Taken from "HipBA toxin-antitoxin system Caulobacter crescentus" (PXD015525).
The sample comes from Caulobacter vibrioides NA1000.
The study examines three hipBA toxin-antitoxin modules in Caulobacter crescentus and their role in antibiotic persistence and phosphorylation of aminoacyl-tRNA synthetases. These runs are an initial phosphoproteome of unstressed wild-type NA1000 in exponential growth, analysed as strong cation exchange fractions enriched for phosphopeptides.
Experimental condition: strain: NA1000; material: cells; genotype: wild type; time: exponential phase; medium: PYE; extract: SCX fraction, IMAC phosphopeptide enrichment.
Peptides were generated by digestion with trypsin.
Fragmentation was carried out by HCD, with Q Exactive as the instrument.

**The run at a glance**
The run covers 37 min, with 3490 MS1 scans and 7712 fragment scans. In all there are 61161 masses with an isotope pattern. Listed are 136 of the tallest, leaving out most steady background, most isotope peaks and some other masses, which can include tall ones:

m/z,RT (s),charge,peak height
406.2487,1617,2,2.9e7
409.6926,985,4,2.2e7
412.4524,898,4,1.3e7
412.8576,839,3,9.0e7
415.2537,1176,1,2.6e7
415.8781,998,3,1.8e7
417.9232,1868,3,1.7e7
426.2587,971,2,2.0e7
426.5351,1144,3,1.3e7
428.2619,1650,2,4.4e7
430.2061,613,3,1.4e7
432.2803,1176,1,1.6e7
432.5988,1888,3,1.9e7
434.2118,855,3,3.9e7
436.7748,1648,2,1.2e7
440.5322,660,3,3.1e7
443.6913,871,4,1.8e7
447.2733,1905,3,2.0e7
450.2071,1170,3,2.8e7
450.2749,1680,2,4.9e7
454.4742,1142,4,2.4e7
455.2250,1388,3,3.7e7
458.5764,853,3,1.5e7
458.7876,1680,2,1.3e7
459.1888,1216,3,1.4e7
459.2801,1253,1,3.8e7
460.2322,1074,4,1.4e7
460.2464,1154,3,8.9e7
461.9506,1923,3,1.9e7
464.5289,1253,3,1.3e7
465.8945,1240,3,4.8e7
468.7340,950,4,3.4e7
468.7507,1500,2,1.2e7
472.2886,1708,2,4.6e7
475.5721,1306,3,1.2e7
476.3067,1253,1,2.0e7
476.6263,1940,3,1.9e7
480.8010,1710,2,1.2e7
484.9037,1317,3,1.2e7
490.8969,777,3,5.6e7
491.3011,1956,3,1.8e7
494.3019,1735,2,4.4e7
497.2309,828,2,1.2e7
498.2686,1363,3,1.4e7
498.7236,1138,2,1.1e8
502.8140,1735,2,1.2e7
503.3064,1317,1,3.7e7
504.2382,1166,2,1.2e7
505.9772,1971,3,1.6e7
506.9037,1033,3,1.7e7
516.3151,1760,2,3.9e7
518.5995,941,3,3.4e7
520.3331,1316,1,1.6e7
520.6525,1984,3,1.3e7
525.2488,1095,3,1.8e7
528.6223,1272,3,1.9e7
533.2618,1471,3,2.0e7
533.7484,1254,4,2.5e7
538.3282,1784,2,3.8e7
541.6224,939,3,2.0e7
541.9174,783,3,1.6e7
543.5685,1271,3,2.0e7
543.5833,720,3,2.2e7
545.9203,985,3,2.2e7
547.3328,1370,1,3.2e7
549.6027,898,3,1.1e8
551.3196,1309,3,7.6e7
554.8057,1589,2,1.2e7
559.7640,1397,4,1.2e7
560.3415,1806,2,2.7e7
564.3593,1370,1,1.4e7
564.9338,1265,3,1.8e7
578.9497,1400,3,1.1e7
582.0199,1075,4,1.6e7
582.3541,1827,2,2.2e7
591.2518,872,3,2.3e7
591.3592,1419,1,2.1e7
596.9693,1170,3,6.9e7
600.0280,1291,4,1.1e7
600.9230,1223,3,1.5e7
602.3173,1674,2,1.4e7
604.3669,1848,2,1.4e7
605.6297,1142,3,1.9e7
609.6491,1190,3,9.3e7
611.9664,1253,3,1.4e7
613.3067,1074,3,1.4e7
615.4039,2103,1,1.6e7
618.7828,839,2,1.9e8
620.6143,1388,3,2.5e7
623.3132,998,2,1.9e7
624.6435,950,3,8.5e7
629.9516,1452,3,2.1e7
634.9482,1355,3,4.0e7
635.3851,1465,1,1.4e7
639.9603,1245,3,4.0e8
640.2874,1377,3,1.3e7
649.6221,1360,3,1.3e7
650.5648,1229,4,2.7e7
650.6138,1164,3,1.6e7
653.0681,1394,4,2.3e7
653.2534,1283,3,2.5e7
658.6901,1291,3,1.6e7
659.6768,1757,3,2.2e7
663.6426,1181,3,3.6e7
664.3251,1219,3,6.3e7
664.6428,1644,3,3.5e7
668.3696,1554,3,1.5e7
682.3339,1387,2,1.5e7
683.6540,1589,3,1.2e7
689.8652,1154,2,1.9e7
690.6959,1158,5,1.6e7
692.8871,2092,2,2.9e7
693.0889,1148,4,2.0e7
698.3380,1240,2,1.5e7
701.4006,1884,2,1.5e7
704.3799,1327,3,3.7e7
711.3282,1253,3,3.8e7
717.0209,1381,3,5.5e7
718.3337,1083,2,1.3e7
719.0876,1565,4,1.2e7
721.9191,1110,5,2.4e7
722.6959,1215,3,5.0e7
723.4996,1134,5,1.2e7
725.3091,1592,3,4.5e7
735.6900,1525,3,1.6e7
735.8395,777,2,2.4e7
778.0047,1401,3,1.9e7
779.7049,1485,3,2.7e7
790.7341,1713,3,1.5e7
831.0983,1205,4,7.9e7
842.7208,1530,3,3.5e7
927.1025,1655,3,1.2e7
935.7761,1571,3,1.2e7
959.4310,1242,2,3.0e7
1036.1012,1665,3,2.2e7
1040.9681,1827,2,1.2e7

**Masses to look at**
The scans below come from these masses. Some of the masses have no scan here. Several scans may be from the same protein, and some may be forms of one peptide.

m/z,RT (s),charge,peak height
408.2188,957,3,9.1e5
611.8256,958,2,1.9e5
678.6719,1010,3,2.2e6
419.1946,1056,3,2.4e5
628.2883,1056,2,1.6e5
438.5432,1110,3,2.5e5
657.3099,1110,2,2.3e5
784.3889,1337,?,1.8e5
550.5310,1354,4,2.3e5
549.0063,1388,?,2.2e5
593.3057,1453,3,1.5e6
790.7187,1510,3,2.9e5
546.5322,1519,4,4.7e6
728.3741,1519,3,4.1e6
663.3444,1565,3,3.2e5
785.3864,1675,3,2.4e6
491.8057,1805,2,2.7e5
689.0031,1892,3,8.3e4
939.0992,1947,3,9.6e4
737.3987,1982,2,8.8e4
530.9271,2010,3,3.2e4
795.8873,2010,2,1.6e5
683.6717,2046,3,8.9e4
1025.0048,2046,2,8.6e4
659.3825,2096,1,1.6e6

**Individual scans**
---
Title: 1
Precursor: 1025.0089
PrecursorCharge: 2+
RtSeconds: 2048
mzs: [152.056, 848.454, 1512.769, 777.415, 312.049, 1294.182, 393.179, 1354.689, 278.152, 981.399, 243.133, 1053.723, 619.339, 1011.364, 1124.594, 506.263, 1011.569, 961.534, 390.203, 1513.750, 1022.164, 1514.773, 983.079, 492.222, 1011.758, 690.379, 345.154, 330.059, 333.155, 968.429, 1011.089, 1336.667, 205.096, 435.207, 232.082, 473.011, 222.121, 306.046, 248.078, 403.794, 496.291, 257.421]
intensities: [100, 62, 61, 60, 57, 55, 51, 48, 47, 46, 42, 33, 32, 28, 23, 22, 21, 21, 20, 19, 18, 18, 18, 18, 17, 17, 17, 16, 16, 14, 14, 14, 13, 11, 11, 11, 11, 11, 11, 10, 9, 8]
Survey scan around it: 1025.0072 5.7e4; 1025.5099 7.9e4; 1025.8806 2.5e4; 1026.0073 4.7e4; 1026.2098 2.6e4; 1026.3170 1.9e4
Interpretation: FGQGFGTTEYLASALIDMK
Assignment confidence: 99%
Identified fragments: {"y_2": 278.15, "y_3": 393.18, "y_4": 506.26, "y_5": 619.34, "y_6": 690.38, "y_7": 777.42, "y_8": 848.45, "y_9": 961.53, "y_10": 1124.59, "y_12": 1354.69, "y_14": 1512.77, "b_2": 205.10, "b_3": 333.16, "y_12-H2O": 1336.67}

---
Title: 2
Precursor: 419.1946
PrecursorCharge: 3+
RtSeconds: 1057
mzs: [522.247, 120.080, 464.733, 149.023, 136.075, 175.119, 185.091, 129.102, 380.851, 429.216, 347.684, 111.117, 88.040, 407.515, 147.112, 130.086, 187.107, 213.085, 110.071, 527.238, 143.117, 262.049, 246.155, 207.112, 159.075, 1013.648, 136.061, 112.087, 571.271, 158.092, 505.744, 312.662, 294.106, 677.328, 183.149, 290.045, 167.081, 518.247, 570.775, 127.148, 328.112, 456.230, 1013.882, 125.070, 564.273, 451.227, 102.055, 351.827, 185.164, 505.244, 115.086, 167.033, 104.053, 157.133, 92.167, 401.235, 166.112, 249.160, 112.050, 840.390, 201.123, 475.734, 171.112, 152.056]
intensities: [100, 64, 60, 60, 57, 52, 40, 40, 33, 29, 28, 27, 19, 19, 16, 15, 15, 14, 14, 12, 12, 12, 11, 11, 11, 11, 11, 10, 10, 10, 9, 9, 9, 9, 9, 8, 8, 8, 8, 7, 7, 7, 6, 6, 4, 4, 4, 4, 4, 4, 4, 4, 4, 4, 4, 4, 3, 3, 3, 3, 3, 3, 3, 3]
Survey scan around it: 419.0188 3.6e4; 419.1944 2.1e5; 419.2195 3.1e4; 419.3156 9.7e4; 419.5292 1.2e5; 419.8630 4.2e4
Interpretation: DPDAYSRFER
Assignment confidence: 99%
Identified fragments: {"y_1": 175.12, "y_3": 451.23, "y_5^2": 347.68, "y_6^2": 429.22, "y_7^2": 464.73, "y_8^2": 522.25, "y_9^2": 570.78, "y_9^3": 380.85, "b_2": 213.09, "b_3": 328.11, "y_1-NH3": 158.09, "y_5-NH3": 677.33, "y_6-NH3": 840.39, "a_1": 88.04, "a_2": 185.09, "imm E": 102.06, "imm R-NH3": 112.09, "imm F": 120.08, "imm Y": 136.08}

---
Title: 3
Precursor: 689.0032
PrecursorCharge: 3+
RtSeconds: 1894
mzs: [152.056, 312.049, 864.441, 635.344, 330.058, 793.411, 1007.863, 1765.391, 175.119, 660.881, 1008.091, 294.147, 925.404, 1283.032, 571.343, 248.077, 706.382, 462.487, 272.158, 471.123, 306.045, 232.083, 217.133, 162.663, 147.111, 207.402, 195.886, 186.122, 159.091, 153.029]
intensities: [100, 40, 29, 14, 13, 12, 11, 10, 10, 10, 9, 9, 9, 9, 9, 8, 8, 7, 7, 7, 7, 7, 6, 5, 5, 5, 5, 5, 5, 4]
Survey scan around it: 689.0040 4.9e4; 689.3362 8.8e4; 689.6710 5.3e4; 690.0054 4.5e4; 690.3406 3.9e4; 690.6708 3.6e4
Interpretation: FGQGFGTTEYLASALIDM(+15.99)K
Assignment confidence: 90%
Identified fragments: {"y_1": 147.11, "y_2": 294.15, "y_5": 635.34, "y_6": 706.38, "y_7": 793.41, "y_8": 864.44, "b_9": 925.40, "y_5-CH4SO": 571.34, "internal-LAS": 272.16}

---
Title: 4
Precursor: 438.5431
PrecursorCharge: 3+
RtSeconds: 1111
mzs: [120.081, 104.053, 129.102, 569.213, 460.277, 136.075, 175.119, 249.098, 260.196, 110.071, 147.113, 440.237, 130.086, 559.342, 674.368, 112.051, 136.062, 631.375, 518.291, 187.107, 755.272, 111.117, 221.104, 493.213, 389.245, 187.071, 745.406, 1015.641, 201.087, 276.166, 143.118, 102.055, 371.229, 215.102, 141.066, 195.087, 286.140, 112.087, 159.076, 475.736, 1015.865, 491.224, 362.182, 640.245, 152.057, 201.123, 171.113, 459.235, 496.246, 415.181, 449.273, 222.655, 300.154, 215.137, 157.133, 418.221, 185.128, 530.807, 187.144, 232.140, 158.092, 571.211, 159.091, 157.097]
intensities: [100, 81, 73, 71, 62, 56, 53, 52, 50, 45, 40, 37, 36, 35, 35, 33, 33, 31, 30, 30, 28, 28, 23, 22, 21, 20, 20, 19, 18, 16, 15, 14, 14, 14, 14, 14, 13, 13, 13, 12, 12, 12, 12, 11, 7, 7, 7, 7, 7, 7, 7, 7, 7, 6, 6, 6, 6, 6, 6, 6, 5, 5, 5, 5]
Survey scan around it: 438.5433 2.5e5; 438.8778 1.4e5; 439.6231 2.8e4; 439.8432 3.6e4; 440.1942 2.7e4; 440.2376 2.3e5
Interpretation: HGEGGMADVAELK
Assignment confidence: 99%
Identified fragments: {"y_1": 147.11, "y_2": 260.20, "y_3": 389.25, "y_4": 460.28, "y_5": 559.34, "y_6": 674.37, "y_7": 745.41, "b_2": 195.09, "b_6": 569.21, "b_7": 640.25, "b_8": 755.27, "y_1-H2O": 129.10, "y_1-NH3": 130.09, "y_3-H2O": 371.23, "internal-ADV": 286.14, "internal-VAE": 300.15, "internal-DVAE": 415.18, "imm E": 102.06, "imm M": 104.05, "imm H": 110.07}

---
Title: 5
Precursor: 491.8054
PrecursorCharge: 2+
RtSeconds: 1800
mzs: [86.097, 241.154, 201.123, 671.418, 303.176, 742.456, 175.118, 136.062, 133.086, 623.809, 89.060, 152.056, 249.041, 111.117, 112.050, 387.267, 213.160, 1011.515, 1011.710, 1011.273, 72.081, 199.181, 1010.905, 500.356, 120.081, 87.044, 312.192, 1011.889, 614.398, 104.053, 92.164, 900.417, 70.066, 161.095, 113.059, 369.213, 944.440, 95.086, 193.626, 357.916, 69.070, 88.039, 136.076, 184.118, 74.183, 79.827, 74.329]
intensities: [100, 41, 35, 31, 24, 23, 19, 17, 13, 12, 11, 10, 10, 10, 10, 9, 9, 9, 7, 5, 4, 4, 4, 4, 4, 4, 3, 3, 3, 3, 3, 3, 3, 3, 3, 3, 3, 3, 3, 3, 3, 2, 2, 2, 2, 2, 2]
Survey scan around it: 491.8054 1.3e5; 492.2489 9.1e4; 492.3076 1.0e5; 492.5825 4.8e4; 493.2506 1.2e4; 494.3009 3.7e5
Interpretation: (+27.99)-VLAGNILVR
Assignment confidence: 85%
Identified fragments: {"y_1": 175.12, "y_3": 387.27, "y_4": 500.36, "y_5": 614.40, "y_6": 671.42, "y_7": 742.46, "b_2": 241.15, "b_3": 312.19, "b_4": 369.21, "a_2": 213.16, "imm V": 72.08, "imm L/I": 86.10}

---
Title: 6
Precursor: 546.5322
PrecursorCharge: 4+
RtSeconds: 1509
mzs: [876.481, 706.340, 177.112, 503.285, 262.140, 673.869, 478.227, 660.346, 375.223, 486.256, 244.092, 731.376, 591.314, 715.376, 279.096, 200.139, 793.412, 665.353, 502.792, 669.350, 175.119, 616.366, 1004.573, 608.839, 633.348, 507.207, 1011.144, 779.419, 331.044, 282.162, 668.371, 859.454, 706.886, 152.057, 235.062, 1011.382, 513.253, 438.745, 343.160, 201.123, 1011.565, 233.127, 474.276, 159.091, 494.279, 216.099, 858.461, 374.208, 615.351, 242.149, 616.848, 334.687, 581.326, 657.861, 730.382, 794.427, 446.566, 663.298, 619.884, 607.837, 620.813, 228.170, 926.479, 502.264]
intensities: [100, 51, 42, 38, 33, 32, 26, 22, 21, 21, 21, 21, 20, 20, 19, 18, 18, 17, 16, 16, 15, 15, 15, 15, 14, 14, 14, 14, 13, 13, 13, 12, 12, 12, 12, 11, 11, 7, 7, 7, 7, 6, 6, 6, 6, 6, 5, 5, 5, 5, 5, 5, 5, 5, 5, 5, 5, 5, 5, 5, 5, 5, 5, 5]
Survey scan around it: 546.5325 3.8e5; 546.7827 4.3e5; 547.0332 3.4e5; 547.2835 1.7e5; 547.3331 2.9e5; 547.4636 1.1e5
Interpretation: AKYDLDMNEVKPYLQLDK
Assignment confidence: 99%
Identified fragments: {"y_2": 262.14, "y_3": 375.22, "y_4": 503.29, "y_5": 616.37, "y_7": 876.48, "y_7^2": 438.75, "y_8": 1004.57, "y_8^2": 502.79, "y_10^2": 616.85, "y_11^2": 673.87, "b_2": 200.14, "b_4": 478.23, "b_5": 591.31, "b_6": 706.34, "y_4-NH3": 486.26, "y_7-NH3": 859.45, "y_8-NH3^2": 494.28, "y_10-H2O^2": 607.84, "y_11-NH3^2": 665.35, "y_12-H2O^2": 730.38, "internal-NE-CO": 216.10, "internal-VK": 228.17, "internal-LQ": 242.15, "internal-NE": 244.09, "internal-YD": 279.10, "internal-NEV": 343.16, "internal-PYL": 374.21, "internal-PYLQ": 502.26, "internal-YDLD": 507.21, "internal-PYLQL": 615.35}

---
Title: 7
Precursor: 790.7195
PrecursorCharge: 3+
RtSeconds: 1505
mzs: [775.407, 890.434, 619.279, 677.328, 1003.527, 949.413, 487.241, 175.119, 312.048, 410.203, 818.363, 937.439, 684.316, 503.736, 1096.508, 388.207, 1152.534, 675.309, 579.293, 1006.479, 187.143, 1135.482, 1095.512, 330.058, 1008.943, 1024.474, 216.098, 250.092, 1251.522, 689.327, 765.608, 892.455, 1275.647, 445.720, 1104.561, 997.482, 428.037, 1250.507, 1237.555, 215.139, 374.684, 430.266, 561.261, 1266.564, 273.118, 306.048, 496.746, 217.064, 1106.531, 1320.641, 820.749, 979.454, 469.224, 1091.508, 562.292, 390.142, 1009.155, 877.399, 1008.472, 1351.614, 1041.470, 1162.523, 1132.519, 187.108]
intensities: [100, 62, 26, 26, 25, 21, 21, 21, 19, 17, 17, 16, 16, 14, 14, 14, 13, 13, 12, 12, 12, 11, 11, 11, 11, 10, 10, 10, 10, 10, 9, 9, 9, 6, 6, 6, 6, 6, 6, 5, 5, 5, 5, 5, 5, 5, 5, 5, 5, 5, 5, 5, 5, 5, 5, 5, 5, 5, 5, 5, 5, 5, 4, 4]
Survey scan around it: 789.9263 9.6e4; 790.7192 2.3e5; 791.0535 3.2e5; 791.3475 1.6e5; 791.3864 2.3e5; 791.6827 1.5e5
Interpretation: RLYEDIM(+15.99)SAGNTIDPVEQFR
Assignment confidence: 99%
Identified fragments: {"y_1": 175.12, "y_4": 579.29, "y_6": 775.41, "y_6^2": 388.21, "y_7": 890.43, "y_7^2": 445.72, "y_8": 1003.53, "y_9": 1104.56, "y_11": 1275.65, "b_4": 562.29, "b_5": 677.33, "b_7": 937.44, "b_7^2": 469.22, "b_8": 1024.47, "b_9": 1095.51, "b_10": 1152.53, "b_11": 1266.56, "b_12^2": 684.32, "b_8-H2O": 1006.48, "b_8-H2O^2": 503.74, "b_12-H2O^2": 675.31, "internal-TI-CO": 187.14, "internal-TI": 215.14, "internal-NT": 216.10, "internal-GNT": 273.12, "b_9 M+1": 1096.51}

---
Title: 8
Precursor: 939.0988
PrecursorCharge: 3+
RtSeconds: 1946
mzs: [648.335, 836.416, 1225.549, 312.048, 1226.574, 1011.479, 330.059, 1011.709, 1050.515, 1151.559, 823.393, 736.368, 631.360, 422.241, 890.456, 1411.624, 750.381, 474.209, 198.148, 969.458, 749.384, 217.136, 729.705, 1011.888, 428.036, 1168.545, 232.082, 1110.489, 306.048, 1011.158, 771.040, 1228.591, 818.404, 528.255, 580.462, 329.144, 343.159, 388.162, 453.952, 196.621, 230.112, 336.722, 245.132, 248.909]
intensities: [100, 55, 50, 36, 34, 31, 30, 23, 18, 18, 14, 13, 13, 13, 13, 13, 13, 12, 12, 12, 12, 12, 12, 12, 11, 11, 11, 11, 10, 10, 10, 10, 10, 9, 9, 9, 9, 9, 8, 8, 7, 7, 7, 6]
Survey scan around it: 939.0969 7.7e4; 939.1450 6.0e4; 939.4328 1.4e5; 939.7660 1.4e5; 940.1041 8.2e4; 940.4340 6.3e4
Interpretation: MLNDVQTYYYIWGSNMSTPEFQK
Assignment confidence: 90%
Identified fragments: {"y_3": 422.24, "y_5": 648.34, "y_6": 749.38, "y_7": 836.42, "y_10": 1168.55, "y_11": 1225.55, "y_12": 1411.62, "b_2": 245.13, "b_4": 474.21, "y_7-H2O": 818.40, "b_9-H2O": 1110.49, "a_2": 217.14, "internal-QT": 230.11, "internal-NDV": 329.14, "internal-LND": 343.16}

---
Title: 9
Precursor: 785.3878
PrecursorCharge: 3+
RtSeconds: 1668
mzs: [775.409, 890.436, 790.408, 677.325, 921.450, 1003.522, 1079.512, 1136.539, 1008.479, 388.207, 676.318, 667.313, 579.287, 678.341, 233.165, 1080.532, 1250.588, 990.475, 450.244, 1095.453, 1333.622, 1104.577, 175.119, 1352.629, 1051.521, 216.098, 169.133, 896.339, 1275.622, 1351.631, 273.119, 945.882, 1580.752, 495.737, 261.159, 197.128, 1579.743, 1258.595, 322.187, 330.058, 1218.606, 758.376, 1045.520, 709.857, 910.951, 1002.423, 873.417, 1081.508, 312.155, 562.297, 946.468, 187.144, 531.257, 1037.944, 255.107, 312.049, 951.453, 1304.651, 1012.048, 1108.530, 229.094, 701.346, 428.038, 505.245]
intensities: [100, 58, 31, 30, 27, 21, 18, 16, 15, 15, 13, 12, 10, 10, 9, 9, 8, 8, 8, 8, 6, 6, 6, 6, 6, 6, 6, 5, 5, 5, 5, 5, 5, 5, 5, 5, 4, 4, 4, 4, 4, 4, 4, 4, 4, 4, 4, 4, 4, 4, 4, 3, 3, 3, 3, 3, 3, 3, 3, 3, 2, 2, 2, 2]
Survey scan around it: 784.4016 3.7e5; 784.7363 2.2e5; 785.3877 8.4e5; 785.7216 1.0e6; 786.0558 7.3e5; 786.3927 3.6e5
Relative to scan 7, this peptide measures about 16.00 Da lighter. Recurring here: scan 7's y_1, y_4, y_6, y_6^2, y_7, y_8, y_9 and y_11. Shifted by that mass: scan 7's b_7 to 921.45, b_8 to 1008.48, b_9 to 1079.51, b_10 to 1136.54, b_11 to 1250.59.
Interpretation: RLYEDIMSAGNTIDPVEQFR
Assignment confidence: 99%
Identified fragments: {"y_1": 175.12, "y_2": 322.19, "y_3": 450.24, "y_4": 579.29, "y_6": 775.41, "y_6^2": 388.21, "y_7": 890.44, "y_8": 1003.52, "y_9": 1104.58, "y_10": 1218.61, "y_11": 1275.62, "b_4": 562.30, "b_5": 677.33, "b_6": 790.41, "b_7": 921.45, "b_8": 1008.48, "b_9": 1079.51, "b_10": 1136.54, "b_11": 1250.59, "b_12": 1351.63, "b_12^2": 676.32, "b_14": 1579.74, "y_6-NH3": 758.38, "y_7-NH3": 873.42, "y_11-NH3": 1258.60, "b_8-H2O": 990.48, "b_8-H2O^2": 495.74, "b_9-H2O^2": 531.26, "b_12-H2O": 1333.62, "b_12-H2O^2": 667.31, "b_19-H2O^2": 1081.51, "a_9": 1051.52, "internal-PV-CO": 169.13, "internal-PV": 197.13, "internal-NT": 216.10, "internal-GNT-H2O": 255.11, "internal-GNT": 273.12, "internal-DPV": 312.16, "b_12 M+1": 1352.63, "b_14 M+1": 1580.75}

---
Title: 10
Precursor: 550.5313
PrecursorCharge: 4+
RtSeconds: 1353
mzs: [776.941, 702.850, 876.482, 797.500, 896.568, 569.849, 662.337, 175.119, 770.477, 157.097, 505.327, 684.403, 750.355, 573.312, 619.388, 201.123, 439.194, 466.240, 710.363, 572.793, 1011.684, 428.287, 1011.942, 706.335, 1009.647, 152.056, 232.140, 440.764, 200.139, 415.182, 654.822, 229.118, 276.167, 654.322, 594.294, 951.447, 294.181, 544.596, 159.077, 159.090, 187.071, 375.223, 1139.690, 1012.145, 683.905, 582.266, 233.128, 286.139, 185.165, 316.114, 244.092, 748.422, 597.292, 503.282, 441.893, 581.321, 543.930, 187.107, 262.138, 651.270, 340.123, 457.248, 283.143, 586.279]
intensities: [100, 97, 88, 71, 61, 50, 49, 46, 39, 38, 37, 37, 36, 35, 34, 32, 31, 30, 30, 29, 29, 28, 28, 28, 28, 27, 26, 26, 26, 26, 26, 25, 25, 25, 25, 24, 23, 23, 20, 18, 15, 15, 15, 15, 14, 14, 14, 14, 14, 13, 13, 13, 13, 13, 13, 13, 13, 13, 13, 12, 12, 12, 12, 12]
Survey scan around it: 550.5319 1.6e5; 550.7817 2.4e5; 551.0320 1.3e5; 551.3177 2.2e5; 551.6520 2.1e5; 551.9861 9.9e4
Relative to scan 6, the neutral mass is about 16.00 Da heavier. Recurring here: scan 6's b_2, b_6, y_2, y_3, y_4 and y_7.
Interpretation: AKYDLDM(+15.99)NEVKPYLQLDK
Assignment confidence: 90%
Identified fragments: {"y_2": 262.14, "y_3": 375.22, "y_4": 503.28, "y_7": 876.48, "b_2": 200.14, "b_6": 706.34}
Another precursor seems to contribute: VGEEVEIVGIRPVQK (3+, m/z 551.32): b_2 157.10, b_3 286.14, b_4 415.18, y_7 797.50, y_8 896.57, y_9 1009.65

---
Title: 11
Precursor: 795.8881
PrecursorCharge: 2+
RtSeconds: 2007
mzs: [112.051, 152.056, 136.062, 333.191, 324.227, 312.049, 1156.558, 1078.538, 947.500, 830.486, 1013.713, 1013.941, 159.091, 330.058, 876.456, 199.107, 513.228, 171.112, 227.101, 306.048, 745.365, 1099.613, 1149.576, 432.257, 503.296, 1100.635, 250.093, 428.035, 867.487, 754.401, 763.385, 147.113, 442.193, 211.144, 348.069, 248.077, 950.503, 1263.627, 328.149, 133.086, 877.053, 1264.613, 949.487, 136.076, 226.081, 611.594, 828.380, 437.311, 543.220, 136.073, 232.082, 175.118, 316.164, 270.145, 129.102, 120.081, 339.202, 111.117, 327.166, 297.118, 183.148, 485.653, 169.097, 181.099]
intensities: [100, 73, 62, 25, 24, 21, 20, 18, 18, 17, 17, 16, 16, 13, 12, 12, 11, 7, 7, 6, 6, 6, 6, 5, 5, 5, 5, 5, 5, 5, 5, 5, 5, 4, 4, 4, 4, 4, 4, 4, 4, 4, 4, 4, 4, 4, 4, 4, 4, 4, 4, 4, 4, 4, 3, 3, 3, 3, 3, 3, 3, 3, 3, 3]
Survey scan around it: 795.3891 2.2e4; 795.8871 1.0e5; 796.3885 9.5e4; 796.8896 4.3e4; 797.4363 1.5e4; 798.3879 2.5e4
Interpretation: TPENAMALMEAVWK
Assignment confidence: 99%
Identified fragments: {"y_1": 147.11, "y_2": 333.19, "y_3": 432.26, "y_4": 503.30, "y_6": 763.39, "y_7": 876.46, "y_8": 947.50, "y_9": 1078.54, "y_10": 1149.58, "y_11": 1263.63, "y_13^2": 745.37, "b_2": 199.11, "b_3": 328.15, "b_4": 442.19, "b_5": 513.23, "y_1-H2O": 129.10, "y_2-NH3": 316.16, "b_2-H2O": 181.10, "a_2": 171.11, "internal-PENAM": 543.22, "imm W": 159.09}

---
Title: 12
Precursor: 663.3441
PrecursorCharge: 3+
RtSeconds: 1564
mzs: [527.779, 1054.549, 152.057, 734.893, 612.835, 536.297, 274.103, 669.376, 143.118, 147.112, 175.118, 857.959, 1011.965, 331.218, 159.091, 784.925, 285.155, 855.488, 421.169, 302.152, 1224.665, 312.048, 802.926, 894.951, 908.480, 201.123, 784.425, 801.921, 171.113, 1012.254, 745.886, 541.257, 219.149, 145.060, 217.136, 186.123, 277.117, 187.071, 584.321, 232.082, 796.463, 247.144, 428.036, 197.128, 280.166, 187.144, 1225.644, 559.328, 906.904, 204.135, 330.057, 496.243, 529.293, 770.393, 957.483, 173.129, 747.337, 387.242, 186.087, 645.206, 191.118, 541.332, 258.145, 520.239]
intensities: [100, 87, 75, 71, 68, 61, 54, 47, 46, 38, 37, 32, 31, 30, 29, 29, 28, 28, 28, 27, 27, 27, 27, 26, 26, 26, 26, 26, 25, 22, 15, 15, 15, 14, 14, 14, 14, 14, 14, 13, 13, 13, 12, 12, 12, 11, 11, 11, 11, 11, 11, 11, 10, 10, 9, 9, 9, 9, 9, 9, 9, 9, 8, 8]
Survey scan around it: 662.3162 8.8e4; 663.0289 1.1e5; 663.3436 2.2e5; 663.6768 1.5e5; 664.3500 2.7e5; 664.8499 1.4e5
Interpretation: SGEFVMIGLPPREELGEK
Assignment confidence: 99%
Identified fragments: {"y_1": 147.11, "y_9": 1054.55, "y_9^2": 527.78, "y_10^2": 584.32, "y_11": 1224.67, "y_11^2": 612.84, "y_12^2": 669.38, "y_13^2": 734.89, "y_14^2": 784.43, "y_15^2": 857.96, "b_2": 145.06, "b_3": 274.10, "b_4": 421.17, "b_5": 520.24, "y_2-H2O": 258.15, "internal-MIG": 302.15, "y_14^2 M+1": 784.93}

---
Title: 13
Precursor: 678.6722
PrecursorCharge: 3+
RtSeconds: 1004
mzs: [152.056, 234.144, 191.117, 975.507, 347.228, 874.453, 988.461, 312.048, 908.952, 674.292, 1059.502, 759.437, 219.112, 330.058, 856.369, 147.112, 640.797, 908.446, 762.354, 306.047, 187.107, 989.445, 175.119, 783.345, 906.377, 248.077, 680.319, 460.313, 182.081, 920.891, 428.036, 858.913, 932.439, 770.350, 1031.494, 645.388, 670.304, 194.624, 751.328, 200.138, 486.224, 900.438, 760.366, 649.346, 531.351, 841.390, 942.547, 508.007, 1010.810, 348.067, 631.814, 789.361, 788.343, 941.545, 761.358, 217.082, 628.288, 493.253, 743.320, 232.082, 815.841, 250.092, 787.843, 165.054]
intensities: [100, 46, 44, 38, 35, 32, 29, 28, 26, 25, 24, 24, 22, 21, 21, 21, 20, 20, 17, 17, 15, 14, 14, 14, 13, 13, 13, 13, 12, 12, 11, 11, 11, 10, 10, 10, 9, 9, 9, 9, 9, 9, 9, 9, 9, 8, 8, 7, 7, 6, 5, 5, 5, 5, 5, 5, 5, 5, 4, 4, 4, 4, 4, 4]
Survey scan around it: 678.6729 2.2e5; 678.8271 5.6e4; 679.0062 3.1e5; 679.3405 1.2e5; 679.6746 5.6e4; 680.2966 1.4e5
Interpretation: AFVNRGDNGGATDNNAIISK
Assignment confidence: 99%
Identified fragments: {"y_1": 147.11, "y_2": 234.14, "y_3": 347.23, "y_4": 460.31, "y_5": 531.35, "y_6": 645.39, "y_7": 759.44, "y_8": 874.45, "y_9": 975.51, "y_17^2": 858.91, "y_18^2": 908.45, "b_2": 219.11, "b_7": 760.37, "b_10": 988.46, "b_11": 1059.50, "b_16^2": 787.84, "b_10-NH3^2": 486.22, "b_15-H2O^2": 743.32, "a_2": 191.12, "a_11": 1031.49, "internal-TD": 217.08, "b_16^2 M+1": 788.34, "y_18^2 M+1": 908.95}

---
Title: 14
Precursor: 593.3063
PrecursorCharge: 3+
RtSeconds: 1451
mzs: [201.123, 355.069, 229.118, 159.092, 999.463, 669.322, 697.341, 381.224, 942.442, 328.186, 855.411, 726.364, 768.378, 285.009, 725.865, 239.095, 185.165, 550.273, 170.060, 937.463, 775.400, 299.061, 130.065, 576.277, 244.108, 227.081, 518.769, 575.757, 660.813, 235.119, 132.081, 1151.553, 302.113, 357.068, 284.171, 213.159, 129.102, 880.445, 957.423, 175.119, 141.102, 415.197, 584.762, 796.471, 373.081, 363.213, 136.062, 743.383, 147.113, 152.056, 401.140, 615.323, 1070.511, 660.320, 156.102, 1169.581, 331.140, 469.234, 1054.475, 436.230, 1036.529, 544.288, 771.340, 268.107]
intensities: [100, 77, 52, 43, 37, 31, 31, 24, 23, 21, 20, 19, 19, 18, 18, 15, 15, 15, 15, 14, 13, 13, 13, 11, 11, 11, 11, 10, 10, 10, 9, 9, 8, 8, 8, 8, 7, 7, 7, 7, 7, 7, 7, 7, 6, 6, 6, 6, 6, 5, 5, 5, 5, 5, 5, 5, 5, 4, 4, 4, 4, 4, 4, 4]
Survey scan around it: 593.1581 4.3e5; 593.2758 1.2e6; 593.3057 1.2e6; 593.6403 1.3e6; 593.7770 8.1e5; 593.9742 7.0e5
Interpretation: DIVIWDVGHQAYPHK
Assignment confidence: 99%
Identified fragments: {"y_1": 147.11, "y_2": 284.17, "y_3": 381.22, "y_4": 544.29, "y_5": 615.32, "y_6": 743.38, "y_7": 880.45, "y_8": 937.46, "y_8^2": 469.23, "y_9": 1036.53, "y_9^2": 518.77, "y_10": 1151.55, "y_10^2": 576.28, "y_11^2": 669.32, "y_12^2": 725.87, "y_13^2": 775.40, "b_2": 229.12, "b_3": 328.19, "y_1-H2O": 129.10, "y_3-H2O": 363.21, "y_11-H2O^2": 660.32, "y_11-NH3^2": 660.81, "a_2": 201.12, "internal-IV-CO": 185.17, "internal-IV": 213.16, "internal-PH": 235.12, "internal-WD": 302.11, "internal-IWD": 415.20, "imm W": 159.09, "y_12^2 M+1": 726.36}
Another precursor seems to contribute: WGSSAFNNFR (2+, m/z 593.28): y_1 175.12, b_2 244.11, b_3 331.14, y_3 436.23, y_4 550.27, y_5 697.34, y_6 768.38, y_7 855.41, y_8 942.44, y_9 999.46

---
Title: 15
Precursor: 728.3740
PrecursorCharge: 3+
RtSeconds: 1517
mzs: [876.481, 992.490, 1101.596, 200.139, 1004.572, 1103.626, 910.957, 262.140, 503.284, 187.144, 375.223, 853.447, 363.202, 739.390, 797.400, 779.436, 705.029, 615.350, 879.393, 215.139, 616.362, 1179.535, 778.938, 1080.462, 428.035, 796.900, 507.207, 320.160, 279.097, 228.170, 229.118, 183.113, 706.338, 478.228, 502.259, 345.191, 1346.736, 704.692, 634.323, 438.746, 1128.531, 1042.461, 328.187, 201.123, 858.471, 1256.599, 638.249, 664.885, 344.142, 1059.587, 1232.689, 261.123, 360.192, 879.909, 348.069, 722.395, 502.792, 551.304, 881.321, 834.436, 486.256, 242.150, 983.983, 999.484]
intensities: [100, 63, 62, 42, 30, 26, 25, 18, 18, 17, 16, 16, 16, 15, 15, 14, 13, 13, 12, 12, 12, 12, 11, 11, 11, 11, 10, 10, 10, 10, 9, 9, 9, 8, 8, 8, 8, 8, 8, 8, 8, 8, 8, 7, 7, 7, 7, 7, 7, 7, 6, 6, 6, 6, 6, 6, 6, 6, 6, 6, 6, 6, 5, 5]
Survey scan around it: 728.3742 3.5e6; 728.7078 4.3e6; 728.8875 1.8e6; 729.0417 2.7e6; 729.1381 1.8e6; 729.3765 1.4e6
Same neutral mass as scan 6, in a different charge state and at about the same time. Recurring here: that scan's y_2, y_3, y_4, y_5, y_7, y_7^2, y_8 and y_8^2.
Interpretation: AKYDLDMNEVKPYLQLDK
Assignment confidence: 99%
Identified fragments: {"y_2": 262.14, "y_3": 375.22, "y_4": 503.28, "y_5": 616.36, "y_6": 779.44, "y_7": 876.48, "y_7^2": 438.75, "y_8": 1004.57, "y_8^2": 502.79, "y_10": 1232.69, "y_11": 1346.74, "y_12^2": 739.39, "y_13^2": 796.90, "y_14^2": 853.45, "y_15^2": 910.96, "y_16^2": 992.49, "y_17^3": 704.69, "b_2": 200.14, "b_3": 363.20, "b_4": 478.23, "b_6": 706.34, "b_9": 1080.46, "b_10": 1179.54, "y_4-NH3": 486.26, "y_7-H2O": 858.47, "y_16-NH3^2": 983.98, "b_2-NH3": 183.11, "b_3-H2O": 345.19, "internal-DL-CO": 201.12, "internal-VK": 228.17, "internal-DL": 229.12, "internal-LQ": 242.15, "internal-PY": 261.12, "internal-YD": 279.10, "internal-DLD": 344.14, "internal-YDLD": 507.21, "internal-PYLQL": 615.35, "y_17^3 M+1": 705.03, "y_13^2 M+1": 797.40}

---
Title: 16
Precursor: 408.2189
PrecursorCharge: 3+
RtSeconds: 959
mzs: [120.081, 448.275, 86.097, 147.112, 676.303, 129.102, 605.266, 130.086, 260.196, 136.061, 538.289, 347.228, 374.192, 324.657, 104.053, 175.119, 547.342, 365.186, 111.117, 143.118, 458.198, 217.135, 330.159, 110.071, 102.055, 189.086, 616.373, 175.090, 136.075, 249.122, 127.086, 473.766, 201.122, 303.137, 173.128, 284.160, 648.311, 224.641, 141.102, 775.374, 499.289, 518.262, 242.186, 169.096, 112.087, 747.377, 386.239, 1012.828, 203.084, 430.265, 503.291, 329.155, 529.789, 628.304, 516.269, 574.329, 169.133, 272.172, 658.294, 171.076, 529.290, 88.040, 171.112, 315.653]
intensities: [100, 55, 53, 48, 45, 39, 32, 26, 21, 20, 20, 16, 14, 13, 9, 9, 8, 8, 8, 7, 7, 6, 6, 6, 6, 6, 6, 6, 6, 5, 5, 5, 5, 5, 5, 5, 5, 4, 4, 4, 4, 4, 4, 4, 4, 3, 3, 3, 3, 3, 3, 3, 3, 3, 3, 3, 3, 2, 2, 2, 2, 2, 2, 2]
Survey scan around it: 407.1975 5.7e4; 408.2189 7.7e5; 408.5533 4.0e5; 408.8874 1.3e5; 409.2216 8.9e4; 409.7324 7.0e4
Interpretation: FERGDAVTSLK
Assignment confidence: 99%
Identified fragments: {"y_1": 147.11, "y_2": 260.20, "y_3": 347.23, "y_4": 448.28, "y_4^2": 224.64, "y_5": 547.34, "y_9^2": 473.77, "y_10^2": 538.29, "b_5": 605.27, "b_5^2": 303.14, "b_6": 676.30, "b_7": 775.37, "y_1-H2O": 129.10, "y_1-NH3": 130.09, "y_2-H2O": 242.19, "y_4-H2O": 430.27, "b_6-H2O": 658.29, "a_2": 249.12, "a_6": 648.31, "a_7": 747.38, "internal-AV-CO": 143.12, "internal-TS-H2O": 171.08, "internal-AV": 171.11, "internal-VT-CO": 173.13, "internal-TS": 189.09, "internal-VT": 201.12, "internal-RGD": 329.16, "internal-ERGD": 458.20, "imm L/I": 86.10, "imm D": 88.04, "imm E": 102.06, "imm R-NH3": 112.09, "imm F": 120.08}

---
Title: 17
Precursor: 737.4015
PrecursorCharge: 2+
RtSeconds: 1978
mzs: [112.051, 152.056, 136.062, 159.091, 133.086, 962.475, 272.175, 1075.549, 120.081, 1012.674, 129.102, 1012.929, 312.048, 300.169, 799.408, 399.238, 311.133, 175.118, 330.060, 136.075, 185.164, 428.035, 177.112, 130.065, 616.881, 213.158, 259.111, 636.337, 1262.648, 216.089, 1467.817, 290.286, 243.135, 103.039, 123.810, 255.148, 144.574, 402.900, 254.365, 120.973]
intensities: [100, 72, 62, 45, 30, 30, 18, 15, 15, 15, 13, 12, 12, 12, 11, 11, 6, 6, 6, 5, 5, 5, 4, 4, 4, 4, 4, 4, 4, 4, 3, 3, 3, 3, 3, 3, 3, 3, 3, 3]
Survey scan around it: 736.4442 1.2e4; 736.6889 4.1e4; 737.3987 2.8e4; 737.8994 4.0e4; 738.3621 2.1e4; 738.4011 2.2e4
Interpretation: VLWIYYTNFVR
Assignment confidence: 99%
Identified fragments: {"y_1": 175.12, "y_5": 636.34, "y_6": 799.41, "y_7": 962.48, "y_8": 1075.55, "b_2": 213.16, "b_3": 399.24, "a_2": 185.16, "imm F": 120.08, "imm Y": 136.08, "imm W": 159.09}

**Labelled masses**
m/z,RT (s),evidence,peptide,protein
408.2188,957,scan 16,FERGDAVTSLK,gyrB
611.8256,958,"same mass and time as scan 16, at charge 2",FERGDAVTSLK,gyrB
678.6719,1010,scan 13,AFVNRGDNGGATDNNAIISK,Peptidyl-dipeptidase DCP (A0A0H3CG38)
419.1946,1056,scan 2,DPDAYSRFER,ferredoxin--NADP(+) reductase (A0A0H3CCT2)
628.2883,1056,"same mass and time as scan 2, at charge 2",DPDAYSRFER,ferredoxin--NADP(+) reductase (A0A0H3CCT2)
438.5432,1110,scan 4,HGEGGMADVAELK,Adenosine 5'-monophosphoramidase (A0A0H3CAT7)
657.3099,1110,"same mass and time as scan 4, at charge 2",HGEGGMADVAELK,Adenosine 5'-monophosphoramidase (A0A0H3CAT7)
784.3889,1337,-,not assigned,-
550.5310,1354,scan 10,AKYDLDM(+15.99)NEVKPYLQLDK,Peptidyl-dipeptidase DCP (A0A0H3CG38)
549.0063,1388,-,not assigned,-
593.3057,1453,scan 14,DIVIWDVGHQAYPHK,dxs
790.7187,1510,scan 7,RLYEDIM(+15.99)SAGNTIDPVEQFR,Peptidyl-dipeptidase DCP (A0A0H3CG38)
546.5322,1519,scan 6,AKYDLDMNEVKPYLQLDK,Peptidyl-dipeptidase DCP (A0A0H3CG38)
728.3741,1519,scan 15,AKYDLDMNEVKPYLQLDK,Peptidyl-dipeptidase DCP (A0A0H3CG38)
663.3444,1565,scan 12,SGEFVMIGLPPREELGEK,ferredoxin--NADP(+) reductase (A0A0H3CCT2)
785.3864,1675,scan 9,RLYEDIMSAGNTIDPVEQFR,Peptidyl-dipeptidase DCP (A0A0H3CG38)
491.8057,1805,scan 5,(+27.99)-VLAGNILVR,rpmA
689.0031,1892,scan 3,FGQGFGTTEYLASALIDM(+15.99)K,Peptidyl-dipeptidase DCP (A0A0H3CG38)
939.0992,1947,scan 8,MLNDVQTYYYIWGSNMSTPEFQK,Peptidyl-dipeptidase DCP (A0A0H3CG38)
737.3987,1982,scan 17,VLWIYYTNFVR,Peptidyl-dipeptidase DCP (A0A0H3CG38)
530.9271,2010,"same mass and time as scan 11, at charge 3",TPENAMALMEAVWK,Peptidyl-dipeptidase DCP (A0A0H3CG38)
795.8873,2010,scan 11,TPENAMALMEAVWK,Peptidyl-dipeptidase DCP (A0A0H3CG38)
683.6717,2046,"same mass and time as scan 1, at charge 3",FGQGFGTTEYLASALIDMK,Peptidyl-dipeptidase DCP (A0A0H3CG38)
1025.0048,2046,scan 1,FGQGFGTTEYLASALIDMK,Peptidyl-dipeptidase DCP (A0A0H3CG38)
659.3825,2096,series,"probably a PEG-type polymer or detergent, one of a series 44.026 Da apart in neutral mass",-

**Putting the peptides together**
- Scans 1, 3, 6, 7, 8, 9, 10, 11, 13, 15 and 17: 7 peptides of Peptidyl-dipeptidase DCP (CCNA_03816, A0A0H3CG38). These scans cover residues 94-116, 161-171, 269-288, 317-330, 371-388, 565-583 and 665-684 of its 708 residues.
- Scans 2 and 12: 2 peptides of ferredoxin--NADP(+) reductase (CCNA_03314, A0A0H3CCT2). These scans cover residues 81-98 and 180-189 of its 310 residues.